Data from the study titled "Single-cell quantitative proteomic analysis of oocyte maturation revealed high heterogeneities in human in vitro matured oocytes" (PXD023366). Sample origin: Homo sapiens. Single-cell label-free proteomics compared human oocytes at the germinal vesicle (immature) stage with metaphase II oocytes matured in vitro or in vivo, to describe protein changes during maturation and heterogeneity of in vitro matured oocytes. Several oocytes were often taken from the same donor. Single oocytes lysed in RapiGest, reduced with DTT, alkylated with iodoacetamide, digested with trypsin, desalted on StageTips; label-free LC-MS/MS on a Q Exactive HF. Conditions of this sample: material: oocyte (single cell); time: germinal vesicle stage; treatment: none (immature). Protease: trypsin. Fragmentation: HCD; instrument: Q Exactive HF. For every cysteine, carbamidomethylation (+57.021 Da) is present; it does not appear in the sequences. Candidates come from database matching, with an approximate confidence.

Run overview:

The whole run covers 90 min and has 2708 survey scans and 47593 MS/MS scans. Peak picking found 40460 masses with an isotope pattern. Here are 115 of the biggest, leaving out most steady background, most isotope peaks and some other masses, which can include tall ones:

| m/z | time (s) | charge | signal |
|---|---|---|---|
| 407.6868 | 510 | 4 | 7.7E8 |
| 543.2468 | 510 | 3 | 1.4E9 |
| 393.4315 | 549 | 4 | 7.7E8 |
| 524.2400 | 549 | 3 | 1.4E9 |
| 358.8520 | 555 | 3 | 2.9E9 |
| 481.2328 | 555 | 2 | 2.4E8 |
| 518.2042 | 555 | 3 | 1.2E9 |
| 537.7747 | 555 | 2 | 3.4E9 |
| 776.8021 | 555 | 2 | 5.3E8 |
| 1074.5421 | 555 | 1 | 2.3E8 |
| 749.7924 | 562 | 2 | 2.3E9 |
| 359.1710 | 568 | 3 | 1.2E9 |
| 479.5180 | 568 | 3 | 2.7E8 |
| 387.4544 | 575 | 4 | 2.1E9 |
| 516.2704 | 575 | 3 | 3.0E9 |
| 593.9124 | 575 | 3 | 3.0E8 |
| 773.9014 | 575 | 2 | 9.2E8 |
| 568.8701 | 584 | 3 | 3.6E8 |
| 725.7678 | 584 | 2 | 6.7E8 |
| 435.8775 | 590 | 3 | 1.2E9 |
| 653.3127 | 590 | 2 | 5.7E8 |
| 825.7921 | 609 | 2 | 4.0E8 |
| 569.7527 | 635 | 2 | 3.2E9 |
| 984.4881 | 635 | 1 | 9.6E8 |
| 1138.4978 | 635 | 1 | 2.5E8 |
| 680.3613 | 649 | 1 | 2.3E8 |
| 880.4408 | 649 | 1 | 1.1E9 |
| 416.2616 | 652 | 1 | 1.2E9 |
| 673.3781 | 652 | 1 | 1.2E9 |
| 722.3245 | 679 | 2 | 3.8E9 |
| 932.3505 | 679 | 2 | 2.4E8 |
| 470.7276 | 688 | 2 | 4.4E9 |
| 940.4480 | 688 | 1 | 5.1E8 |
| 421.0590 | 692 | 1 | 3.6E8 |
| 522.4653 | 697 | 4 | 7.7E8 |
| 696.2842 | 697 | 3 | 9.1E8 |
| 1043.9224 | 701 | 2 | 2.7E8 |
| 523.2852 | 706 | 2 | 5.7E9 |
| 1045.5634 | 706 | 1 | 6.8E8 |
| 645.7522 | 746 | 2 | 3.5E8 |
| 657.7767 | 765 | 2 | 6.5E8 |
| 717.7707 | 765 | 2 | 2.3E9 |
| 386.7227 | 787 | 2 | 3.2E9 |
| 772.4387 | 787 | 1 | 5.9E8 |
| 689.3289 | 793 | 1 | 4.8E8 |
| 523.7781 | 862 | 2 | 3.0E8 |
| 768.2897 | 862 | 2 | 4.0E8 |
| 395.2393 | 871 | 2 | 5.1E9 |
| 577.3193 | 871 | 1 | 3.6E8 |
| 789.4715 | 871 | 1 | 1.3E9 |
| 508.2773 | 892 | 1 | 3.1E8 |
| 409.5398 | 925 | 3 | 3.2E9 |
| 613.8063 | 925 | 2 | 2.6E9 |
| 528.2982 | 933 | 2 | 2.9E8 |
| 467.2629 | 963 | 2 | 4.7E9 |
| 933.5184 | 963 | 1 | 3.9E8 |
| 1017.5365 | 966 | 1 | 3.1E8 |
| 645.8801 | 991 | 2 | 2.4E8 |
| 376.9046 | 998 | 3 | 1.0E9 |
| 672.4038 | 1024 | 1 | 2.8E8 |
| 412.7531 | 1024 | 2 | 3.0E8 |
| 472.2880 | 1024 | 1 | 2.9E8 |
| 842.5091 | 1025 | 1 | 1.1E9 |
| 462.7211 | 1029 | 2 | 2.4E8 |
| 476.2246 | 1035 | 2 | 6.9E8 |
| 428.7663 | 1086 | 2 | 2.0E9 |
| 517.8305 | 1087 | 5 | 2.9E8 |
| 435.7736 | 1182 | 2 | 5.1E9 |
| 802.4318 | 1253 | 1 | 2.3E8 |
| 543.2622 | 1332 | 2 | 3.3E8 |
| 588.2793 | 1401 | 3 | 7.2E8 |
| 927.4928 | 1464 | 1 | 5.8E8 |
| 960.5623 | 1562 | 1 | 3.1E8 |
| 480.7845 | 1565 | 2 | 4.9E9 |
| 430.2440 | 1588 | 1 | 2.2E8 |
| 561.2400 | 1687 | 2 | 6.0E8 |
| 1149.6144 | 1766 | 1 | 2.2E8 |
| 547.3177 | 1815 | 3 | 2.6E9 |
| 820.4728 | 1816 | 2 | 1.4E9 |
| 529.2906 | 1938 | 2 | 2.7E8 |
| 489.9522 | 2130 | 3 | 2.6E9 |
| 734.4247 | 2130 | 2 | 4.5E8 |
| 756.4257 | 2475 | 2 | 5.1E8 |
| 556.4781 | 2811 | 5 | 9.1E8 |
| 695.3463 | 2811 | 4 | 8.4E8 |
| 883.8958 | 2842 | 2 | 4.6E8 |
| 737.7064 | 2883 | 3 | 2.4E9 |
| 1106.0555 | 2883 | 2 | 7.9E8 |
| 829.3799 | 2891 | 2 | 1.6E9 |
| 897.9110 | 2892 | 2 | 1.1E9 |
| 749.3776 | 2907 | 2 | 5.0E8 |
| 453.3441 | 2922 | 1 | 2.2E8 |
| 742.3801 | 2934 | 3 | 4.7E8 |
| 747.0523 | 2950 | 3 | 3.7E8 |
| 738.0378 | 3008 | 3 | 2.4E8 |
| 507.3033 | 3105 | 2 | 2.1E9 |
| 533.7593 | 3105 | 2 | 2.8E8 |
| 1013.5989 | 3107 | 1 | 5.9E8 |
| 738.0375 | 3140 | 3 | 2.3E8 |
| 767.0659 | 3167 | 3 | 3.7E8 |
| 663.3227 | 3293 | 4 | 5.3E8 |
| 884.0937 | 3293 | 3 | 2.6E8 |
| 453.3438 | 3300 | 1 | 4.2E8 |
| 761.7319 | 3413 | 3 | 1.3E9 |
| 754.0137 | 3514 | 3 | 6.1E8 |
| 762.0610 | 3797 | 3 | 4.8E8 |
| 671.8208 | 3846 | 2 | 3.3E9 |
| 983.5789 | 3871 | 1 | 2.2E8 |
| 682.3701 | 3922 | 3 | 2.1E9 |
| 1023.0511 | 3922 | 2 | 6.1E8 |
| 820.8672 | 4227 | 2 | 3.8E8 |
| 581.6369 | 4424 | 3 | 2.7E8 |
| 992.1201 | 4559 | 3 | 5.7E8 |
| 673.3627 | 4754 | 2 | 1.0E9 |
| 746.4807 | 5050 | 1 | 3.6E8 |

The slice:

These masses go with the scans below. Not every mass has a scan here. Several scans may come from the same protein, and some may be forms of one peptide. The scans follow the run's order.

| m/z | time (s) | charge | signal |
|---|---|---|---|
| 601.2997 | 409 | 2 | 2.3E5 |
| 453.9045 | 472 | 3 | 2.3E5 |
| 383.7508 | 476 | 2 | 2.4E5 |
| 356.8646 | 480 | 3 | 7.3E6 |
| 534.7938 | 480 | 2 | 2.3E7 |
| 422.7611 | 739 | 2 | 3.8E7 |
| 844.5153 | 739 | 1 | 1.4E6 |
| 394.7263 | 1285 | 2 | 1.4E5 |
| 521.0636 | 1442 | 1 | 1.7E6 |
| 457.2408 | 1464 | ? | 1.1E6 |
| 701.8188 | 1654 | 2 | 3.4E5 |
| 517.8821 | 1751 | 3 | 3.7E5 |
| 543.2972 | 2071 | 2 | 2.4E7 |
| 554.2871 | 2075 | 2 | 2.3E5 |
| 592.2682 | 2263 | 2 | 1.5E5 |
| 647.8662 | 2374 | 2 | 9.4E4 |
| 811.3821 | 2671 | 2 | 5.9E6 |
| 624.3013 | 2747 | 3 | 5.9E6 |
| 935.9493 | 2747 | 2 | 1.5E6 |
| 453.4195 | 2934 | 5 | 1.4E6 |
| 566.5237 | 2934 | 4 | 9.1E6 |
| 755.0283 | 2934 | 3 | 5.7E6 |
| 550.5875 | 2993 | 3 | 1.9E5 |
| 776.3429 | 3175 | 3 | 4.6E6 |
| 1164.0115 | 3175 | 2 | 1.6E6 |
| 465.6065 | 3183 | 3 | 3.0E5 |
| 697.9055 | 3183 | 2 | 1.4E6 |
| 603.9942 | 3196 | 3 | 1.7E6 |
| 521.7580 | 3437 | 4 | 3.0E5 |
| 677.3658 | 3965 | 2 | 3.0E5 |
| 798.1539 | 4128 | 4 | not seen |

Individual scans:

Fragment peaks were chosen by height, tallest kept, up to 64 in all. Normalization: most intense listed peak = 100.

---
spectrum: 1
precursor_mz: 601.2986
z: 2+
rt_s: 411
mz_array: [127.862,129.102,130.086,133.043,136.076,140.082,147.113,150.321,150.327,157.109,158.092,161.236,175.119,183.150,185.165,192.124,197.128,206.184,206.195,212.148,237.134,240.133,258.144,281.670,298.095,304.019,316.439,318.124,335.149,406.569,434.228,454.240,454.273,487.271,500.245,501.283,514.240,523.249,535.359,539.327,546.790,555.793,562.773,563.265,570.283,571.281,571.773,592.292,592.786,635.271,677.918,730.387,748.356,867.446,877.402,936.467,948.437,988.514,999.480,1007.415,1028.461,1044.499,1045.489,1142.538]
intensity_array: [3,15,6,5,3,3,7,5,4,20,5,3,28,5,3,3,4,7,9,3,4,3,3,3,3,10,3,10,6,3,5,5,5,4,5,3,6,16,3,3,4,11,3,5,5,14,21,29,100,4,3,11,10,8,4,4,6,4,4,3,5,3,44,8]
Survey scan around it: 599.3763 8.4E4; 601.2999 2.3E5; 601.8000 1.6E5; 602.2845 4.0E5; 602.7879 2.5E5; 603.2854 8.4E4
Annotated peaks:
mz,ion
133.04,immonium C(cam)
136.08,immonium Y
157.11,y1-H2O
158.09,y1-NH3
175.12,y1
237.13,b2-NH3
298.10,internal HC
318.12,y2-NH3
335.15,y2
434.23,b7²⁺
454.24,b4
514.24,b8²⁺
523.25,y8²⁺
592.29,parent-H2O²⁺
592.79,parent-NH3²⁺
635.27,y4
730.39,b6
748.36,y5
867.45,b7
877.40,y6
948.44,y7
1028.46,y8-NH3
1045.49,y8
First choice: RPAEIYHCR - 99%

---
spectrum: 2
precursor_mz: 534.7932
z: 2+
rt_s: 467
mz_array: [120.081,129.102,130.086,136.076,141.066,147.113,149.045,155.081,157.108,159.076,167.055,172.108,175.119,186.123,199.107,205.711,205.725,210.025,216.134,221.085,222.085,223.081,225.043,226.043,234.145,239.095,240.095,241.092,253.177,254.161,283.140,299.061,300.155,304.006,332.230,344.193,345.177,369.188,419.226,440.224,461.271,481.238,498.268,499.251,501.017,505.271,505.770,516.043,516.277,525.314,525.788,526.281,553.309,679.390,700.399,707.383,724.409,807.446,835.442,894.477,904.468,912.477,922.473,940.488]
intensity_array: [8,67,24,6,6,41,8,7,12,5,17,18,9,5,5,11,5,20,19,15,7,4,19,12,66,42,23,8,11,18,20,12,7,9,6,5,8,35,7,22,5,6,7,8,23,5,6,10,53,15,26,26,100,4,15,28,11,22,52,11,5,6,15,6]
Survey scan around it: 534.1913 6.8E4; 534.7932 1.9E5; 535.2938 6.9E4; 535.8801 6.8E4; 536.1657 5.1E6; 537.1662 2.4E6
Annotated peaks:
mz,ion
129.10,y1-H2O
130.09,y1-NH3
147.11,y1
155.08,internal PG
216.13,y2-H2O
234.15,y2
254.16,b2
283.14,internal PGQ
300.16,internal DAL
344.19,y3-H2O
345.18,y3-NH3
369.19,b3
419.23,y4
440.22,b4
498.27,y5-H2O
499.25,y5-NH3
516.28,y5
525.31,a5
525.79,parent-H2O²⁺
526.28,parent-NH3²⁺
553.31,b5
679.39,a7
700.40,y7
707.38,b7
807.45,a8
835.44,b8
894.48,a9
904.47,b9-H2O
912.48,y9
922.47,b9
First choice: RPDALPGQSK - 99%

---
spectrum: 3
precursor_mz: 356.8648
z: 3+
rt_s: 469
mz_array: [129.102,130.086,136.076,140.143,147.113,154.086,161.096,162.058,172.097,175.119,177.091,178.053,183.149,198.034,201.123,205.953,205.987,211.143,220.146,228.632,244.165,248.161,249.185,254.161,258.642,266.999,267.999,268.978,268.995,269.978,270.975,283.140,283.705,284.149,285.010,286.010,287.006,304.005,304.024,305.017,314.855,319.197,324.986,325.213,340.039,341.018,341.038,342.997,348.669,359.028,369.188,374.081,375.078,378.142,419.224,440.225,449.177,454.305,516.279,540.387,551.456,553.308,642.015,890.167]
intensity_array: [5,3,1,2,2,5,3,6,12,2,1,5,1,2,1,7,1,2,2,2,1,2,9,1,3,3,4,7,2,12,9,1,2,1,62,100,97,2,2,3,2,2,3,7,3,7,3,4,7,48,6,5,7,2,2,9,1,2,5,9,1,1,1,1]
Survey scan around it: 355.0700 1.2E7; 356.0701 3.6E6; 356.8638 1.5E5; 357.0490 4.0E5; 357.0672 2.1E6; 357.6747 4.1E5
Same neutral mass as scan 2, in a different charge state and at about the same time. Shared peaks include scan 2's b2, b3, b4, b5, y1, y4 and y5.
Annotated peaks:
mz,ion
129.10,y1-H2O
130.09,y1-NH3
147.11,y1
254.16,b2
258.64,y5²⁺
369.19,b3
419.22,y4
440.23,b4
516.28,y5
553.31,b5
First choice: RPDALPGQSK - 90%

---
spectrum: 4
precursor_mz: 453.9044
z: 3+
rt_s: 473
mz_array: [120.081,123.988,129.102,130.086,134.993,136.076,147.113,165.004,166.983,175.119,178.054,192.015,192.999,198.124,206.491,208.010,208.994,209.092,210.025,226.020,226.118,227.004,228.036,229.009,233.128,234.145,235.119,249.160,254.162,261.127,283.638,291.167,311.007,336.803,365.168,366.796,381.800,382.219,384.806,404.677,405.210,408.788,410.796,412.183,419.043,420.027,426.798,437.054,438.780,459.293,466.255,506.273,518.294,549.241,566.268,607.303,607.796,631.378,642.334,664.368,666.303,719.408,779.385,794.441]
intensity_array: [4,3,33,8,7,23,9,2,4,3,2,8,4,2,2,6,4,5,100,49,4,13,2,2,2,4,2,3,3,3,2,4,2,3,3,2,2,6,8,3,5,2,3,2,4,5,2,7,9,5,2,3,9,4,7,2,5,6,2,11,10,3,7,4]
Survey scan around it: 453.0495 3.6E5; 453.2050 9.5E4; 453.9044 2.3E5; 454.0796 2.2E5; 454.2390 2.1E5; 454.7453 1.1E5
Annotated peaks:
mz,ion
120.08,b2-H2O²⁺
129.10,y1-H2O
130.09,y1-NH3
136.08,immonium Y
147.11,y1
234.15,y2
283.64,b5²⁺
291.17,y3
365.17,b6²⁺
405.21,y4
412.18,b4-NH3
466.26,y8²⁺
518.29,y5
549.24,b5-NH3
566.27,b5
607.30,b11²⁺
607.80,y11-NH3²⁺
631.38,y6
794.44,y7
First choice: KQGDHYILNGSK - 99%

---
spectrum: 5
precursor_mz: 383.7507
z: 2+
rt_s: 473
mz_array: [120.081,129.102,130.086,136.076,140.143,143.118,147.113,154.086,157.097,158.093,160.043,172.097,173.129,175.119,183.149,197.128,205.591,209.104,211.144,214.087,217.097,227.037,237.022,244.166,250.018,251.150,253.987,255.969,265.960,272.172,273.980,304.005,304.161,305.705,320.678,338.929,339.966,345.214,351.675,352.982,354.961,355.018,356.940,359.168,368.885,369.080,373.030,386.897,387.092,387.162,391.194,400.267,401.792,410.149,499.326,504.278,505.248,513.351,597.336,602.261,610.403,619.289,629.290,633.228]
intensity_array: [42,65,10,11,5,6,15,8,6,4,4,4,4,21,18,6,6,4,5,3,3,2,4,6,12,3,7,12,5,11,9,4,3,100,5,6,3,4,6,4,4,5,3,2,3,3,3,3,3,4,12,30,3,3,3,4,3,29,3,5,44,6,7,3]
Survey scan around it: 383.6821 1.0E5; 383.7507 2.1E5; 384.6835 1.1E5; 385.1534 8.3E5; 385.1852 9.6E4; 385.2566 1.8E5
Annotated peaks:
mz,ion
129.10,a2
157.10,b2
158.09,y1-NH3
175.12,y1
183.15,internal PL-CO
197.13,internal VP
211.14,internal PL
272.17,y2
305.71,y5²⁺
400.27,y3
513.35,y4
610.40,y5
First choice: GVPLKPR - 95%

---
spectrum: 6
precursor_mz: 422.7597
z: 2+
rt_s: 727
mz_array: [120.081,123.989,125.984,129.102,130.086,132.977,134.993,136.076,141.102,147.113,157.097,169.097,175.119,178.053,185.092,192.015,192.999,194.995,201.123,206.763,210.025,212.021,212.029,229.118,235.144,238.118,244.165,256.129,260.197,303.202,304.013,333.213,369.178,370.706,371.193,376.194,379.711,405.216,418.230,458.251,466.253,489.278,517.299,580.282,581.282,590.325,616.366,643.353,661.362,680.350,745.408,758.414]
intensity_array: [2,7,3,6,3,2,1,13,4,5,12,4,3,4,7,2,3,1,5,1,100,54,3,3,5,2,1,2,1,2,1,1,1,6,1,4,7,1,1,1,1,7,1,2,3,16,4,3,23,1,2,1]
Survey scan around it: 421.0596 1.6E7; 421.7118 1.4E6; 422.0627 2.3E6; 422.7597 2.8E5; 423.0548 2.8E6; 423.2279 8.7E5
Annotated peaks:
mz,ion
129.10,y1-H2O
130.09,y1-NH3
147.11,y1
260.20,y2
First choice: KIVEDIK - 85%; anything else - 15%
Probably mixed in: VEVVDGVK (2+), giving b2 229.12, y3 303.20, y4 418.23, y5 517.30, y6 616.37, y7 745.41

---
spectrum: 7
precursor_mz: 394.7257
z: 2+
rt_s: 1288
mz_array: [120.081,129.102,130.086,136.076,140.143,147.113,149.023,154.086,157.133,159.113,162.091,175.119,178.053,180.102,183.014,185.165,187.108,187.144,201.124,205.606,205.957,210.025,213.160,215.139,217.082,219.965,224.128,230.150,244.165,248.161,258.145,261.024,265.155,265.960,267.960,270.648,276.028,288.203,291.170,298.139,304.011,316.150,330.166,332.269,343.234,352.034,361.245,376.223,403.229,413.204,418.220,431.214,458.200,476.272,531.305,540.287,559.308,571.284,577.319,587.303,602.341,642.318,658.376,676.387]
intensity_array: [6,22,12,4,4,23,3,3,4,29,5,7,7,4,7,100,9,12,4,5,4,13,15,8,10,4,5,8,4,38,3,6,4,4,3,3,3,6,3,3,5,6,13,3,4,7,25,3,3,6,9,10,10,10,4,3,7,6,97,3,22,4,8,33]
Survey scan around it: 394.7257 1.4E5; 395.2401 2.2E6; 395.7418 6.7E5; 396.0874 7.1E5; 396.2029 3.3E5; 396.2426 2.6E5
Annotated peaks:
mz,ion
159.11,a2
175.12,y1
187.11,b2
230.15,a3
258.15,b3
418.22,y3
531.31,y4
602.34,y5
First choice: SVAIWGR - 90%

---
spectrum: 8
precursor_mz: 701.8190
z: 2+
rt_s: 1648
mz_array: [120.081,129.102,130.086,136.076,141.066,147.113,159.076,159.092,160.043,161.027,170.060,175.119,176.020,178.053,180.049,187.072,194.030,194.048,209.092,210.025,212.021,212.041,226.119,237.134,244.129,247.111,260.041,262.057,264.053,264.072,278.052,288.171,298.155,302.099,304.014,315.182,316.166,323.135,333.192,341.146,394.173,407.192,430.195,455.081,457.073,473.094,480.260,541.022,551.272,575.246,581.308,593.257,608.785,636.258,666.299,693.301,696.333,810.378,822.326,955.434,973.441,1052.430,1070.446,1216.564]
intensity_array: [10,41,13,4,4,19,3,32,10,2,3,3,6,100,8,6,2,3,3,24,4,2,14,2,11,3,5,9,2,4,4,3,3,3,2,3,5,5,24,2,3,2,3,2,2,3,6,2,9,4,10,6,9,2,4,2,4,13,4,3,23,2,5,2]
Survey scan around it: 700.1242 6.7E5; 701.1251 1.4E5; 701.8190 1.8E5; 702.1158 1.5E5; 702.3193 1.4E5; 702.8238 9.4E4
Annotated peaks:
mz,ion
120.08,immonium F
129.10,y1-H2O
130.09,y1-NH3
136.08,immonium Y
147.11,y1
159.08,a2
159.09,immonium W
187.07,b2
244.13,internal DK
302.10,b3
315.18,y2-H2O
316.17,y2-NH3
333.19,y2
407.19,internal DKY
430.20,b4
480.26,y3
551.27,y8²⁺
575.25,b5-H2O
581.31,y4
593.26,b5
608.79,y9²⁺
666.30,y10²⁺
693.30,parent-NH3²⁺
696.33,y5
810.38,y6
822.33,b7
955.43,y7-H2O
973.44,y7
1052.43,b9-H2O
1070.45,b9
1216.56,y9
First choice: ADDKYNDTFWK - 99%

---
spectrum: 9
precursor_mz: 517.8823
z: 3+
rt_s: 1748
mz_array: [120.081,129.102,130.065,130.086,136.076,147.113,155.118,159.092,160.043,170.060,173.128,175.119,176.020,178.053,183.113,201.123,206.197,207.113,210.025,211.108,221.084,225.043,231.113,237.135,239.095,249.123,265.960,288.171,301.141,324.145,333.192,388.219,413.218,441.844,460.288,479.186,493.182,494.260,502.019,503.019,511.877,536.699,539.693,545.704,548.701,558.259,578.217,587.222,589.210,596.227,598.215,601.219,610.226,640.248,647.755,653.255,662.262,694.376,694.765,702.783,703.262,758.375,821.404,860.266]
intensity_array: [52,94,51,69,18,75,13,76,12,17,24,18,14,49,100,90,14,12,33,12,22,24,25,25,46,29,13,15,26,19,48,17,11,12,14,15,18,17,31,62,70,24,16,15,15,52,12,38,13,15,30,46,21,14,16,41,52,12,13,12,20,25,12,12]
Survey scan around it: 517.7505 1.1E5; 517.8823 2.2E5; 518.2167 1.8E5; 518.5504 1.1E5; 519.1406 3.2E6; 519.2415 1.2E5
Annotated peaks:
mz,ion
120.08,immonium F
129.10,y1-H2O
130.09,y1-NH3
147.11,y1
159.09,immonium W
201.12,a2
211.11,b2-H2O
333.19,y2
441.84,y11³⁺
511.88,parent-H2O³⁺
536.70,y9-NH3²⁺
610.23,y10-NH3²⁺
653.26,y11-H2O²⁺
662.26,y11²⁺
702.78,y12-H2O²⁺
First choice: EVSFQSTGESEWK with a calcium ion in place of two protons (+37.947 Da); the site is not settled - 40%; anything else - 60%

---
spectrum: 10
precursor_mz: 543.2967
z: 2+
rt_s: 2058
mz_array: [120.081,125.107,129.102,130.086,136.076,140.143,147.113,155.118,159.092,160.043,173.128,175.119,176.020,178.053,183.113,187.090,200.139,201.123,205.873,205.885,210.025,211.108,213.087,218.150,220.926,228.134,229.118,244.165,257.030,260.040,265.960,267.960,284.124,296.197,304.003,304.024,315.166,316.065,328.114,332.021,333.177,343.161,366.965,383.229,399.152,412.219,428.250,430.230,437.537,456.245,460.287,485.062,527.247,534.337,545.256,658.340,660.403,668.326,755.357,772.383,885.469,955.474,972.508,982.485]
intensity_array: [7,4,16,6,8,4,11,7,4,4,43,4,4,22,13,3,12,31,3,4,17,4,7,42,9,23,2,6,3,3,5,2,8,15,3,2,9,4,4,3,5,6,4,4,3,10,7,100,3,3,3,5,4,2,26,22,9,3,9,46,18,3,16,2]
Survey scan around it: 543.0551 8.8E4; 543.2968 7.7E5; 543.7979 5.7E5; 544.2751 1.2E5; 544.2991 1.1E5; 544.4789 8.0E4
Annotated peaks:
mz,ion
129.10,y1-H2O
130.09,y1-NH3
147.11,y1
173.13,a2
183.11,b2-H2O
200.14,y2-H2O
201.12,b2
213.09,internal DP
218.15,y2
228.13,internal LN
229.12,internal ID
284.12,internal PDA
296.20,b3-H2O
315.17,y3-H2O
328.11,internal DPD
333.18,y3
343.16,internal NID
399.15,internal DPDA
412.22,y4-H2O
428.25,b4
430.23,y4
456.25,internal LNID
527.25,y5-H2O
545.26,y5
658.34,y6
755.36,y7-NH3
772.38,y7
885.47,y8
955.47,y9-NH3
972.51,y9
First choice: LSLNIDPDAK - 99%

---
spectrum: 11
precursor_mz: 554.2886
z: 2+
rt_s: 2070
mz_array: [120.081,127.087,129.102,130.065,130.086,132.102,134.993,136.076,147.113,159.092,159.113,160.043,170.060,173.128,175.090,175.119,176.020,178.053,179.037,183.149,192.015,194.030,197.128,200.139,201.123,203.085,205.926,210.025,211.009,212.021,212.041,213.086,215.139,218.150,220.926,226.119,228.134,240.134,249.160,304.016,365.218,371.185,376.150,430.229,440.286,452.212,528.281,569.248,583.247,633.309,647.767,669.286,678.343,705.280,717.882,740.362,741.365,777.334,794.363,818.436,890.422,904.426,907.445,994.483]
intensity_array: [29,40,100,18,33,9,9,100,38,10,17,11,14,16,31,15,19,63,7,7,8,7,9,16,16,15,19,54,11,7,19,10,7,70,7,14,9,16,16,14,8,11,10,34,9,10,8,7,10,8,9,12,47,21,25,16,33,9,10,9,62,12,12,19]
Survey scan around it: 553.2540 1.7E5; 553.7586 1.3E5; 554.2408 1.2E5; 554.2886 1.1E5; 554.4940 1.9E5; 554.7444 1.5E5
Compared with scan 10, this peptide measures about 21.98 Da heavier. Shared peaks include that scan's b2, y1, y2 and y4. Shifted by that mass: that scan's y7 to 794.36, y8 to 907.45, y9 to 994.48.
Annotated peaks:
mz,ion
129.10,y1-H2O
130.09,y1-NH3
147.11,y1
173.13,a2
200.14,y2-H2O
201.12,b2
218.15,y2
430.23,y4
678.34,b6
777.33,y7-NH3
794.36,y7
890.42,b8
907.45,y8
994.48,y9
First choice: LSLNIDPDAK with a sodium ion in place of a proton (+21.982 Da); the site is not settled - 90%

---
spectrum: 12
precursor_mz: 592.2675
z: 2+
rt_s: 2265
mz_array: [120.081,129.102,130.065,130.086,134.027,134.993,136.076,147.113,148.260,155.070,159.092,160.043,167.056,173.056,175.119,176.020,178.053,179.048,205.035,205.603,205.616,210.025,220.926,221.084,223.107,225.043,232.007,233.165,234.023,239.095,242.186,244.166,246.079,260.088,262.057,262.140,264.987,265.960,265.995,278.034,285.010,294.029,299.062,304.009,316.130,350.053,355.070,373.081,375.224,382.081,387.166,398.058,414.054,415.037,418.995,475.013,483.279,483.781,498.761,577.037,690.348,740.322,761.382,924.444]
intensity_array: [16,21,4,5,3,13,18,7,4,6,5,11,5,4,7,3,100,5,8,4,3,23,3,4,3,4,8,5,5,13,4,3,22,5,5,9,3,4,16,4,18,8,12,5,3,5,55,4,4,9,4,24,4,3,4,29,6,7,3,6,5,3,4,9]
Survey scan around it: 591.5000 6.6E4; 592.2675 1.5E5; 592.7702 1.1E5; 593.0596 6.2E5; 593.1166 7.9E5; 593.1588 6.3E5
Annotated peaks:
mz,ion
136.08,immonium Y
159.09,immonium W
173.06,b2
260.09,b3
262.14,y2
375.22,y3
690.35,y5
761.38,y6
924.44,y7
First choice: DGSYAWEIKD - 85%; anything else - 15%

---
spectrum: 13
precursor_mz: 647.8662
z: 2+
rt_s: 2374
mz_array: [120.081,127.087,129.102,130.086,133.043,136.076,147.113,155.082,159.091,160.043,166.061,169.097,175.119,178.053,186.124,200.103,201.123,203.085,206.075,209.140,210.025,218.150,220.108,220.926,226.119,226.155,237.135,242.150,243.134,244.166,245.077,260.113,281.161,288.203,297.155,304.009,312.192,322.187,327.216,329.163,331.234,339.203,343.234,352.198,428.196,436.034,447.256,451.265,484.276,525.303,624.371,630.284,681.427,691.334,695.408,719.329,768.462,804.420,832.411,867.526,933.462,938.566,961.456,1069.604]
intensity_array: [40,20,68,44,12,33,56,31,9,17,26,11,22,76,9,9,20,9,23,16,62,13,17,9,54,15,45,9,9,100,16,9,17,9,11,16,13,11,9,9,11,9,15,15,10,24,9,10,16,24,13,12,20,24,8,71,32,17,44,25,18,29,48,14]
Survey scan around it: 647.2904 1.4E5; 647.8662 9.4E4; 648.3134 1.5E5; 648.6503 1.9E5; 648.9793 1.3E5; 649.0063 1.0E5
Annotated peaks:
mz,ion
127.09,a2
129.10,y1-H2O
130.09,y1-NH3
147.11,y1
155.08,b2
226.12,b3
226.16,y2-H2O
242.15,internal LGA
244.17,y2
339.20,internal PLGA
343.23,y3
428.20,b5
681.43,y7
768.46,y8
867.53,y9
938.57,y10
1069.60,y11
First choice: GPAMAVSPLGAVPK - 99%

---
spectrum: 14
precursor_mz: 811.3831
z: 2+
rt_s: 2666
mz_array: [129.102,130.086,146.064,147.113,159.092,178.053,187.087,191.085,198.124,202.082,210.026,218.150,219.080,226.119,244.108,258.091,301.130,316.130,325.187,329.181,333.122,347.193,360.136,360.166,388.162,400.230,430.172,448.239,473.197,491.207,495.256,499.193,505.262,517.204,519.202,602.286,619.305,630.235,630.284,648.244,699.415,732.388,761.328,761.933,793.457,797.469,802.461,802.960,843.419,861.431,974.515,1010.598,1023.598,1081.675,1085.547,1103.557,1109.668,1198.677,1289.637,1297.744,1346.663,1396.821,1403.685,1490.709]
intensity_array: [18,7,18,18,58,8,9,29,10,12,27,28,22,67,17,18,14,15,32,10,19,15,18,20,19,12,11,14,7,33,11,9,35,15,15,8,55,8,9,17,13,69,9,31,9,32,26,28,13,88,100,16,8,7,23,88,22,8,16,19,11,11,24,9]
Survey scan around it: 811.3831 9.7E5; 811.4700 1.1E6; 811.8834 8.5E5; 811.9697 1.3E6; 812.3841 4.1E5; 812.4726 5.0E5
Annotated peaks:
mz,ion
129.10,y1-H2O
130.09,y1-NH3
147.11,y1
159.09,immonium W
191.09,a2
202.08,internal SGG
218.15,y2
219.08,b2
244.11,internal GW
258.09,b3-H2O
301.13,internal GGW
316.13,internal WE
329.18,y3-H2O
333.12,b4
347.19,y3
388.16,internal SGGW
430.17,internal GGWE
448.24,y4
491.21,a5
505.26,y5
519.20,b5
619.31,y6
630.24,b6-H2O
648.24,b6
732.39,y7
761.33,b7
843.42,y8-H2O
861.43,y8
974.52,y9
1085.55,y10-H2O
1103.56,y10
1289.64,y11
1346.66,y12
1403.69,y13
1490.71,y14
First choice: MSGGWELELNGTEAK - 99%

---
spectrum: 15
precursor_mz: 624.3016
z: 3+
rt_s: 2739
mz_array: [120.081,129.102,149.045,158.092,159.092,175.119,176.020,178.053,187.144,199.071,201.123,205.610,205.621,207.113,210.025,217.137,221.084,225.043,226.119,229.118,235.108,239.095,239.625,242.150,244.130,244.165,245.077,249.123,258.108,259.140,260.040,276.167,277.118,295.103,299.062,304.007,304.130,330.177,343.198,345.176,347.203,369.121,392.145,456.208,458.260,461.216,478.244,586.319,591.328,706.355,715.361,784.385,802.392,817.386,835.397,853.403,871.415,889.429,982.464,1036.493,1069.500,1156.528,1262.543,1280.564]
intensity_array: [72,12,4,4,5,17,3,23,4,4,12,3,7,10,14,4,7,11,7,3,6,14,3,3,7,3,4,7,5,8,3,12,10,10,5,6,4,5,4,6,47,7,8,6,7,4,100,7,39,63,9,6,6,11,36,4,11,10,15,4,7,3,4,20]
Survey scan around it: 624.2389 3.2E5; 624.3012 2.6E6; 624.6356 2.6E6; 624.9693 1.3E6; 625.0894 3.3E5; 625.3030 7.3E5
Annotated peaks:
mz,ion
120.08,immonium F
158.09,y1-NH3
175.12,y1
201.12,internal DI-CO
207.11,internal SF-CO
226.12,b2-H2O
229.12,internal DI
235.11,internal SF
239.63,y4²⁺
242.15,internal LQ
244.13,b2
245.08,internal ED
249.12,internal FE-CO
258.11,internal QE
259.14,y2-NH3
276.17,y2
277.12,internal FE
304.13,internal MAT
330.18,y3-NH3
343.20,internal TLQ
345.18,b3
347.20,y3
392.15,internal FED
458.26,b4
461.22,y4-NH3
478.24,y4
586.32,b5
591.33,y5
706.36,y6
715.36,b6
784.39,b7-H2O
802.39,b7
817.39,y7-H2O
835.40,y7
871.42,b8-H2O
889.43,b8
982.46,y8
1036.49,b9
1069.50,y9
1156.53,y10
1262.54,b11-H2O
1280.56,b11
First choice: DKTLQESSFEDIMATR - 98%

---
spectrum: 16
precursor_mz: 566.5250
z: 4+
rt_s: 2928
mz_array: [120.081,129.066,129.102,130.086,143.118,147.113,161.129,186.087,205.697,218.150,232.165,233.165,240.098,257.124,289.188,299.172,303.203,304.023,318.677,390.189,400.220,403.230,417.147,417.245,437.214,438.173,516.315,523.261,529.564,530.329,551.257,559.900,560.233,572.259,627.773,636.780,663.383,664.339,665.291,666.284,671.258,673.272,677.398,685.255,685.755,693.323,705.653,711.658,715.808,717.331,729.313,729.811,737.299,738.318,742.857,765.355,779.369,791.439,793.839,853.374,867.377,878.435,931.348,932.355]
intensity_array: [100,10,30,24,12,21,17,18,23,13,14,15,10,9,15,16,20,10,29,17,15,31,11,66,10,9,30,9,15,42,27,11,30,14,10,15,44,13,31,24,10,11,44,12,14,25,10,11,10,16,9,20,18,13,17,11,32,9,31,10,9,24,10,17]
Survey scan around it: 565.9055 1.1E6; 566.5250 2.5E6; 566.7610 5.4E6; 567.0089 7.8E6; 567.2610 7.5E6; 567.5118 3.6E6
Annotated peaks:
mz,ion
120.08,immonium F
129.10,y1-H2O
130.09,y1-NH3
143.12,a2
147.11,y1
218.15,y2
257.12,internal NAA
289.19,y3
299.17,internal INA
403.23,y4
437.21,b4
438.17,internal GEHN
516.32,y5
523.26,a5
551.26,b5
663.38,y6
664.34,b6
717.33,y19³⁺
791.44,y7
First choice: LGEHNIEVLEGNEQFINAAK + a potassium ion in place of a proton (+37.956 Da) (site open) - 90%

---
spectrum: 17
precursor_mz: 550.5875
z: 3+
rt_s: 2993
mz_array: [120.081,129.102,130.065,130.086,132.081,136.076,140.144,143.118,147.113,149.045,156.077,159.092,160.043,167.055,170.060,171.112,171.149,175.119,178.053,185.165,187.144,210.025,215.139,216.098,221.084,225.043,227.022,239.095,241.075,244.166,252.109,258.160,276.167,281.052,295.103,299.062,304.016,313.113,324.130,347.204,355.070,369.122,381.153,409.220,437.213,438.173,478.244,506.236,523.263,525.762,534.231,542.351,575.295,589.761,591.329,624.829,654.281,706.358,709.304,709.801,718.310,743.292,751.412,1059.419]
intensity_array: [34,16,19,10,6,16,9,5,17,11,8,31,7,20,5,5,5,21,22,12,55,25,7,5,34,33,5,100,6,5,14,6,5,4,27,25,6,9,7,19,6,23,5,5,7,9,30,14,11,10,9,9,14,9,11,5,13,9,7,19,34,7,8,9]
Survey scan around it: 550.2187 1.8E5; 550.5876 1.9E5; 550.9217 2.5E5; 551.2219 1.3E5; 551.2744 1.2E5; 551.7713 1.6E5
Relative to scan 15, the neutral mass is about 221.14 Da lighter. The peaks in common include scan 15's y1, y2, y3, y4, y5 and y6. Shifted by that mass: scan 15's b11 to 1059.42 (b9 here).
Annotated peaks:
mz,ion
120.08,immonium F
175.12,y1
187.14,a2
215.14,b2
276.17,y2
347.20,y3
478.24,y4
589.76,y10²⁺
591.33,y5
654.28,y11²⁺
706.36,y6
709.30,y12-H2O²⁺
709.80,y12-NH3²⁺
718.31,y12²⁺
1059.42,b9
First choice: TLQESSFEDIMATR with a sodium ion in place of a proton (+21.982 Da) (unlocalised) - 90%

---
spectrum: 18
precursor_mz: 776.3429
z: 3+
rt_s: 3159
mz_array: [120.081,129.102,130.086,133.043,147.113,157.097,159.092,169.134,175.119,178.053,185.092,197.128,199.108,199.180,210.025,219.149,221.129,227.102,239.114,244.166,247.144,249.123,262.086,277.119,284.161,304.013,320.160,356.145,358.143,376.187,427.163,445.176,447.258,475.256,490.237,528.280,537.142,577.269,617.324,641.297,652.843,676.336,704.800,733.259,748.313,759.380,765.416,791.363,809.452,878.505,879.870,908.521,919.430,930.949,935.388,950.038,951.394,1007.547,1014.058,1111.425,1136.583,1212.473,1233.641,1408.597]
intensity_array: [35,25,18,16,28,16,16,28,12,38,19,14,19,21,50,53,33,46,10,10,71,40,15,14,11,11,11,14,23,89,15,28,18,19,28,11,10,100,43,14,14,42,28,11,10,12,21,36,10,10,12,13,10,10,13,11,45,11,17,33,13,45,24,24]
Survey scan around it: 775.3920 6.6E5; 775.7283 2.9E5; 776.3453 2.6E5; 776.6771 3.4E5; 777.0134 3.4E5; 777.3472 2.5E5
Annotated peaks:
mz,ion
120.08,immonium F
133.04,immonium C(cam)
157.10,internal SP-CO
169.13,internal VP-CO
175.12,y1
185.09,internal SP
197.13,internal VP
199.11,internal PE-CO
219.15,a2
227.10,internal PE
247.14,b2
249.12,internal FE-CO
262.09,internal TC
277.12,internal FE
284.16,internal SPV
358.14,internal PEM
376.19,b3
445.18,internal PEMS
447.26,a4
475.26,b4
490.24,y4
537.14,internal TCCD
577.27,y5
641.30,internal PEMSPV
676.34,y6
704.80,y12²⁺
733.26,internal PVTCCD
748.31,y13²⁺
791.36,y7
919.43,b8
951.39,y8
1111.43,y9
1212.47,y10
1408.60,y12
First choice: VFEVPEMSPVTCCDVSSNNR - 99%

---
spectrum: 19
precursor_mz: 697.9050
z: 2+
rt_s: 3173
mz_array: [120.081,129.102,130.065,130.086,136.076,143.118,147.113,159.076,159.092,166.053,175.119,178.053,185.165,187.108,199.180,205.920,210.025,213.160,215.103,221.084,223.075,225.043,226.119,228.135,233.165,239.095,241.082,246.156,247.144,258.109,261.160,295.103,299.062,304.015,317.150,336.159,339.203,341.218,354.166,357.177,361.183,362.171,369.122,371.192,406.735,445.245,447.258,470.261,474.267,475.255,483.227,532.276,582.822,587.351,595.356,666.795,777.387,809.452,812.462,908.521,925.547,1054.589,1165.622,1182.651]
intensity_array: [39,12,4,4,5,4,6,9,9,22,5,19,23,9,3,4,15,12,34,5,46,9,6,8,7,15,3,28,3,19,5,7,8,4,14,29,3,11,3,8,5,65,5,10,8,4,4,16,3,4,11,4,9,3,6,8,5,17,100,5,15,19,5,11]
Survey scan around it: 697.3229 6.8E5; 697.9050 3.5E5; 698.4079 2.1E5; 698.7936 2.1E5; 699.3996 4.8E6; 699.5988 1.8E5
Annotated peaks:
mz,ion
175.12,y1
185.17,a2
213.16,b2
246.16,y2
339.20,internal LPQ
341.22,b3
357.18,internal VQE
361.18,y3
371.19,internal QEL
406.74,y7²⁺
470.26,b4
474.27,y4
582.82,y10-H2O²⁺
587.35,y5
812.46,y7
908.52,y8-NH3
925.55,y8
1054.59,y9
1165.62,y10-NH3
1182.65,y10
First choice: IVQELPQLLDAR - 99%

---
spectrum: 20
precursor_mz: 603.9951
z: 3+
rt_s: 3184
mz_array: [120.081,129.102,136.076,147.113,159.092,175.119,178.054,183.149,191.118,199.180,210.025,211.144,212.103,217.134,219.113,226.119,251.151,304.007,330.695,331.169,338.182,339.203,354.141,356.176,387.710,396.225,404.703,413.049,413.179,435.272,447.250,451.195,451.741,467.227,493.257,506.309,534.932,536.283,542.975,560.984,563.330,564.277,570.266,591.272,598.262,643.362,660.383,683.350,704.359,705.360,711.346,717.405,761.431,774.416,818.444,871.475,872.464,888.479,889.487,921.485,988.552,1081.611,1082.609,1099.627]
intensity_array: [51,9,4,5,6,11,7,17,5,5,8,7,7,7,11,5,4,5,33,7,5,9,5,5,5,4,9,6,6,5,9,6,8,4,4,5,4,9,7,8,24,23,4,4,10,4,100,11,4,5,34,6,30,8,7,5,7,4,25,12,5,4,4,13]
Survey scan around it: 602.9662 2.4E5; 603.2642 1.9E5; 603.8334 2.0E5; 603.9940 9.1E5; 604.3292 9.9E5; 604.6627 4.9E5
Annotated peaks:
mz,ion
120.08,immonium F
175.12,y1
183.15,internal LP-CO
191.12,internal AF-CO
211.14,internal LP
217.13,a2
219.11,internal AF
226.12,internal PGA
251.15,internal HL
330.70,y6²⁺
338.18,internal SHL
339.20,internal PIQ
354.14,internal ESH
356.18,b6²⁺
404.70,b7²⁺
435.27,y3
451.20,internal PESH
467.23,internal ESHL
506.31,y4
563.33,y5
564.28,internal PESHL
570.27,a5
598.26,b5
643.36,y6-NH3
660.38,y6
683.35,a6
711.35,b6
761.43,y7
774.42,y14-H2O²⁺
871.48,y8-H2O
872.46,y8-NH3
889.49,y8
921.49,b8
1081.61,y10-H2O
1082.61,y10-NH3
1099.63,y10
First choice: FPESHLPIQTPGAFLR - 99%

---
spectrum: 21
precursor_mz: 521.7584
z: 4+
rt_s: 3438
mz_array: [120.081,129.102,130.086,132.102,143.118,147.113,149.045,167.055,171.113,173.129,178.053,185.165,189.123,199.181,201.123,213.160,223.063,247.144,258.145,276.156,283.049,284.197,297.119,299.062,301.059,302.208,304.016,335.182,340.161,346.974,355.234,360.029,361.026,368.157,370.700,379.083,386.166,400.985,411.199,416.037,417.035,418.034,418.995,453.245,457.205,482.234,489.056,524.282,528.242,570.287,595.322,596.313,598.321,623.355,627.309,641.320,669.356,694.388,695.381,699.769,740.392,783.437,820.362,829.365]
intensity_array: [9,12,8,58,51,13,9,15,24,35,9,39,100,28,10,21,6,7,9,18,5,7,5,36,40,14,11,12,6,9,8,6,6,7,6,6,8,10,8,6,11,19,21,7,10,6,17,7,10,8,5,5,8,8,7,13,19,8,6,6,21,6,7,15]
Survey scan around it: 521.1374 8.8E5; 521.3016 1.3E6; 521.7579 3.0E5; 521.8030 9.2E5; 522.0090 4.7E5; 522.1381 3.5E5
Annotated peaks:
mz,ion
129.10,y1-H2O
130.09,y1-NH3
147.11,y1
199.18,a2
627.31,y5
820.36,y15-H2O²⁺
829.37,y15²⁺
First choice: LISLTDENALSGNEELTVK plus a calcium ion in place of two protons (+37.947 Da), site not determined - 30%; anything else - 70%

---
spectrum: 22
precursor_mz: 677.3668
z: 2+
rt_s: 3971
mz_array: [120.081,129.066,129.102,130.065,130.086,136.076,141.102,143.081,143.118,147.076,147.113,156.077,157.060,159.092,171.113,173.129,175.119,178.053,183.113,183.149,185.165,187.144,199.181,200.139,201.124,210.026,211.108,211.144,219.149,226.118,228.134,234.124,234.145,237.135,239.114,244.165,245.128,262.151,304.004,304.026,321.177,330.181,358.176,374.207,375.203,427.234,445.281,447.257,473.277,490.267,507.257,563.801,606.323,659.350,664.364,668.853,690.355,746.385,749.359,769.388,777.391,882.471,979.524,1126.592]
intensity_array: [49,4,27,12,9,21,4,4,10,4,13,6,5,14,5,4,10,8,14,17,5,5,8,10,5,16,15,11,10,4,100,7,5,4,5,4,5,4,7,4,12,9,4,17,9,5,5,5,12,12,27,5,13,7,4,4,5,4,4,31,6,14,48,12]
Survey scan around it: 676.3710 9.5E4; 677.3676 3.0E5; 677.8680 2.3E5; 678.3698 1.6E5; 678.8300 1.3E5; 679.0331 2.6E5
Annotated peaks:
mz,ion
120.08,immonium F
129.10,y1-H2O
130.09,y1-NH3
136.08,immonium Y
147.11,y1
159.09,immonium W
183.15,internal PI-CO
200.14,a2
211.11,b2-NH3
211.14,internal PI
228.13,b2
234.15,y2
245.13,internal FP
321.18,y3
358.18,b3-NH3
374.21,internal PIY
375.20,b3
473.28,internal PIYV
490.27,y8²⁺
507.26,y4
563.80,y9²⁺
606.32,y5
668.85,parent-NH3²⁺
746.39,internal PIYVWS
769.39,y6
882.47,y7
979.52,y8
1126.59,y9
First choice: INFPIYVWSSK - 99%

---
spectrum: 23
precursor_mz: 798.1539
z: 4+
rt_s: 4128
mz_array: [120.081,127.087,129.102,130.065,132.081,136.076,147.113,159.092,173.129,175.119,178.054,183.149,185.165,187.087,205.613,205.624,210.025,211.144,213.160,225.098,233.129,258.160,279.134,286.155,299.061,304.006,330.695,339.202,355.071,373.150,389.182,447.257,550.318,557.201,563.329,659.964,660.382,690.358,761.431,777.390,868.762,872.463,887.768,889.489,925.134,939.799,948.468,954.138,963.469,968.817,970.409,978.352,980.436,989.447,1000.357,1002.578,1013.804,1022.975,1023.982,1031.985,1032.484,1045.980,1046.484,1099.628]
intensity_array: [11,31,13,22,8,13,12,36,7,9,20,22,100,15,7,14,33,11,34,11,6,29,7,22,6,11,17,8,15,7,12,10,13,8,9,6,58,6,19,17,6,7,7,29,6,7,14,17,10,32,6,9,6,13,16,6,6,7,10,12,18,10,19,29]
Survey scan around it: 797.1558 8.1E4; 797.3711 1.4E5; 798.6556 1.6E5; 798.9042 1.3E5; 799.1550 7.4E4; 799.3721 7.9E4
Annotated peaks:
mz,ion
120.08,immonium F
159.09,immonium W
175.12,y1
258.16,a2
286.16,b2
330.70,y6²⁺
339.20,internal PIQ
550.32,y10²⁺
563.33,y5
659.96,b17³⁺
660.38,y6
761.43,y7
872.46,y8-NH3
889.49,y8
939.80,y25³⁺
968.82,y26³⁺
980.44,b17-H2O²⁺
989.45,b17²⁺
1002.58,y9
1045.98,b18²⁺
1046.48,b18²⁺ isotope
1099.63,y10
First choice: VWSLTGQVAEDRFPESHLPIQTPGAFLR + a potassium ion in place of a proton (+37.956 Da) (site open) - 40%; anything else - 60%

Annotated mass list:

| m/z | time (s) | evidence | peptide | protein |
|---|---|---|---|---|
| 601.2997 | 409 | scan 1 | RPAEIYHCR | MRPL22 |
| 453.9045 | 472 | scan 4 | KQGDHYILNGSK | ACAD8 |
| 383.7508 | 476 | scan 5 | GVPLKPR | ANOS1 |
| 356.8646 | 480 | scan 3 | RPDALPGQSK | TLE6 |
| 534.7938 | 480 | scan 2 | RPDALPGQSK | TLE6 |
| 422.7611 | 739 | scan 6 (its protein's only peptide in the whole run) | KIVEDIK | ACTRT3 (rests on one peptide) |
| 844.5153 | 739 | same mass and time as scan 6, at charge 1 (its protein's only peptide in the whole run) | KIVEDIK | ACTRT3 (rests on one peptide) |
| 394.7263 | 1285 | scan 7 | SVAIWGR | TYSND1 |
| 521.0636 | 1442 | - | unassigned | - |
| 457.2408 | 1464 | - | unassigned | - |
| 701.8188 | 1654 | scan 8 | ADDKYNDTFWK | HSP90B1 |
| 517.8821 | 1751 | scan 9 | EVSFQSTGESEWK + a calcium ion in place of two protons (+37.947 Da) (site open) (only a guess) | C1QBP, if the peptide is right |
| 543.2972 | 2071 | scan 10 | LSLNIDPDAK | HSP90B1 |
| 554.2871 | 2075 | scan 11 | LSLNIDPDAK with a sodium ion in place of a proton (+21.982 Da) (unlocalised) | HSP90B1 |
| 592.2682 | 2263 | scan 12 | DGSYAWEIKD | MESD |
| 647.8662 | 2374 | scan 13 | GPAMAVSPLGAVPK | TYSND1 |
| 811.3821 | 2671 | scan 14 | MSGGWELELNGTEAK | C1QBP |
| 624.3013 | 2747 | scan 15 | DKTLQESSFEDIMATR | TLE6 |
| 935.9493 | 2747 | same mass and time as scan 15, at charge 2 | DKTLQESSFEDIMATR | TLE6 |
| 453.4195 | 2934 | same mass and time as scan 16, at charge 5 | LGEHNIEVLEGNEQFINAAK with a potassium ion in place of a proton (+37.956 Da) (unlocalised) | PRSS1 (or a close relative) |
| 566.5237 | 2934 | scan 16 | LGEHNIEVLEGNEQFINAAK plus a potassium ion in place of a proton (+37.956 Da), site not determined | PRSS1 (or a close relative) |
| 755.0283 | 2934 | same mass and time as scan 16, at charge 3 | LGEHNIEVLEGNEQFINAAK + a potassium ion in place of a proton (+37.956 Da) (site open) | PRSS1 (or a close relative) |
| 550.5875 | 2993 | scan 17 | TLQESSFEDIMATR with a sodium ion in place of a proton (+21.982 Da) (unlocalised) | TLE6 |
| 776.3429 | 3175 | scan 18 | VFEVPEMSPVTCCDVSSNNR | TLE6 |
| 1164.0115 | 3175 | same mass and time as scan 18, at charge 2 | VFEVPEMSPVTCCDVSSNNR | TLE6 |
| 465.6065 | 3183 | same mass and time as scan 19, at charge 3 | IVQELPQLLDAR | NCEH1 |
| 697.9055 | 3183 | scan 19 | IVQELPQLLDAR | NCEH1 |
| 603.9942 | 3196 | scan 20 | FPESHLPIQTPGAFLR | TLE6 |
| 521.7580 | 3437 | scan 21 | LISLTDENALSGNEELTVK + a calcium ion in place of two protons (+37.947 Da) (site open) (only a guess) | HSP90B1, if the peptide is right |
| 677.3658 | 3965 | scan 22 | INFPIYVWSSK | HSP90B1 |
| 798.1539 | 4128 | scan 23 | VWSLTGQVAEDRFPESHLPIQTPGAFLR and a potassium ion in place of a proton (+37.956 Da), position not fixed by the fragments (only a guess) | TLE6, if the peptide is right |

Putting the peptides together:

- Scans 2, 3, 15, 17, 18 and 20: 5 peptides of Transducin-like enhancer protein 6 (TLE6, Q9H808). These scans cover residues 112-127, 260-269, 323-338 and 536-555 of its 572 residues. Scan 23 may belong here too.
- Scans 7 and 13: 2 peptides of Peroxisomal leader peptide-processing protease (TYSND1, Q2T9J0). These scans cover residues 202-215 and 390-396 of its 566 residues.
- Scans 8, 10, 11 and 22: 3 peptides of Endoplasmin (HSP90B1, P14625). These scans cover residues 275-285, 476-486 and 745-754 of its 803 residues. Scan 21 may belong here too.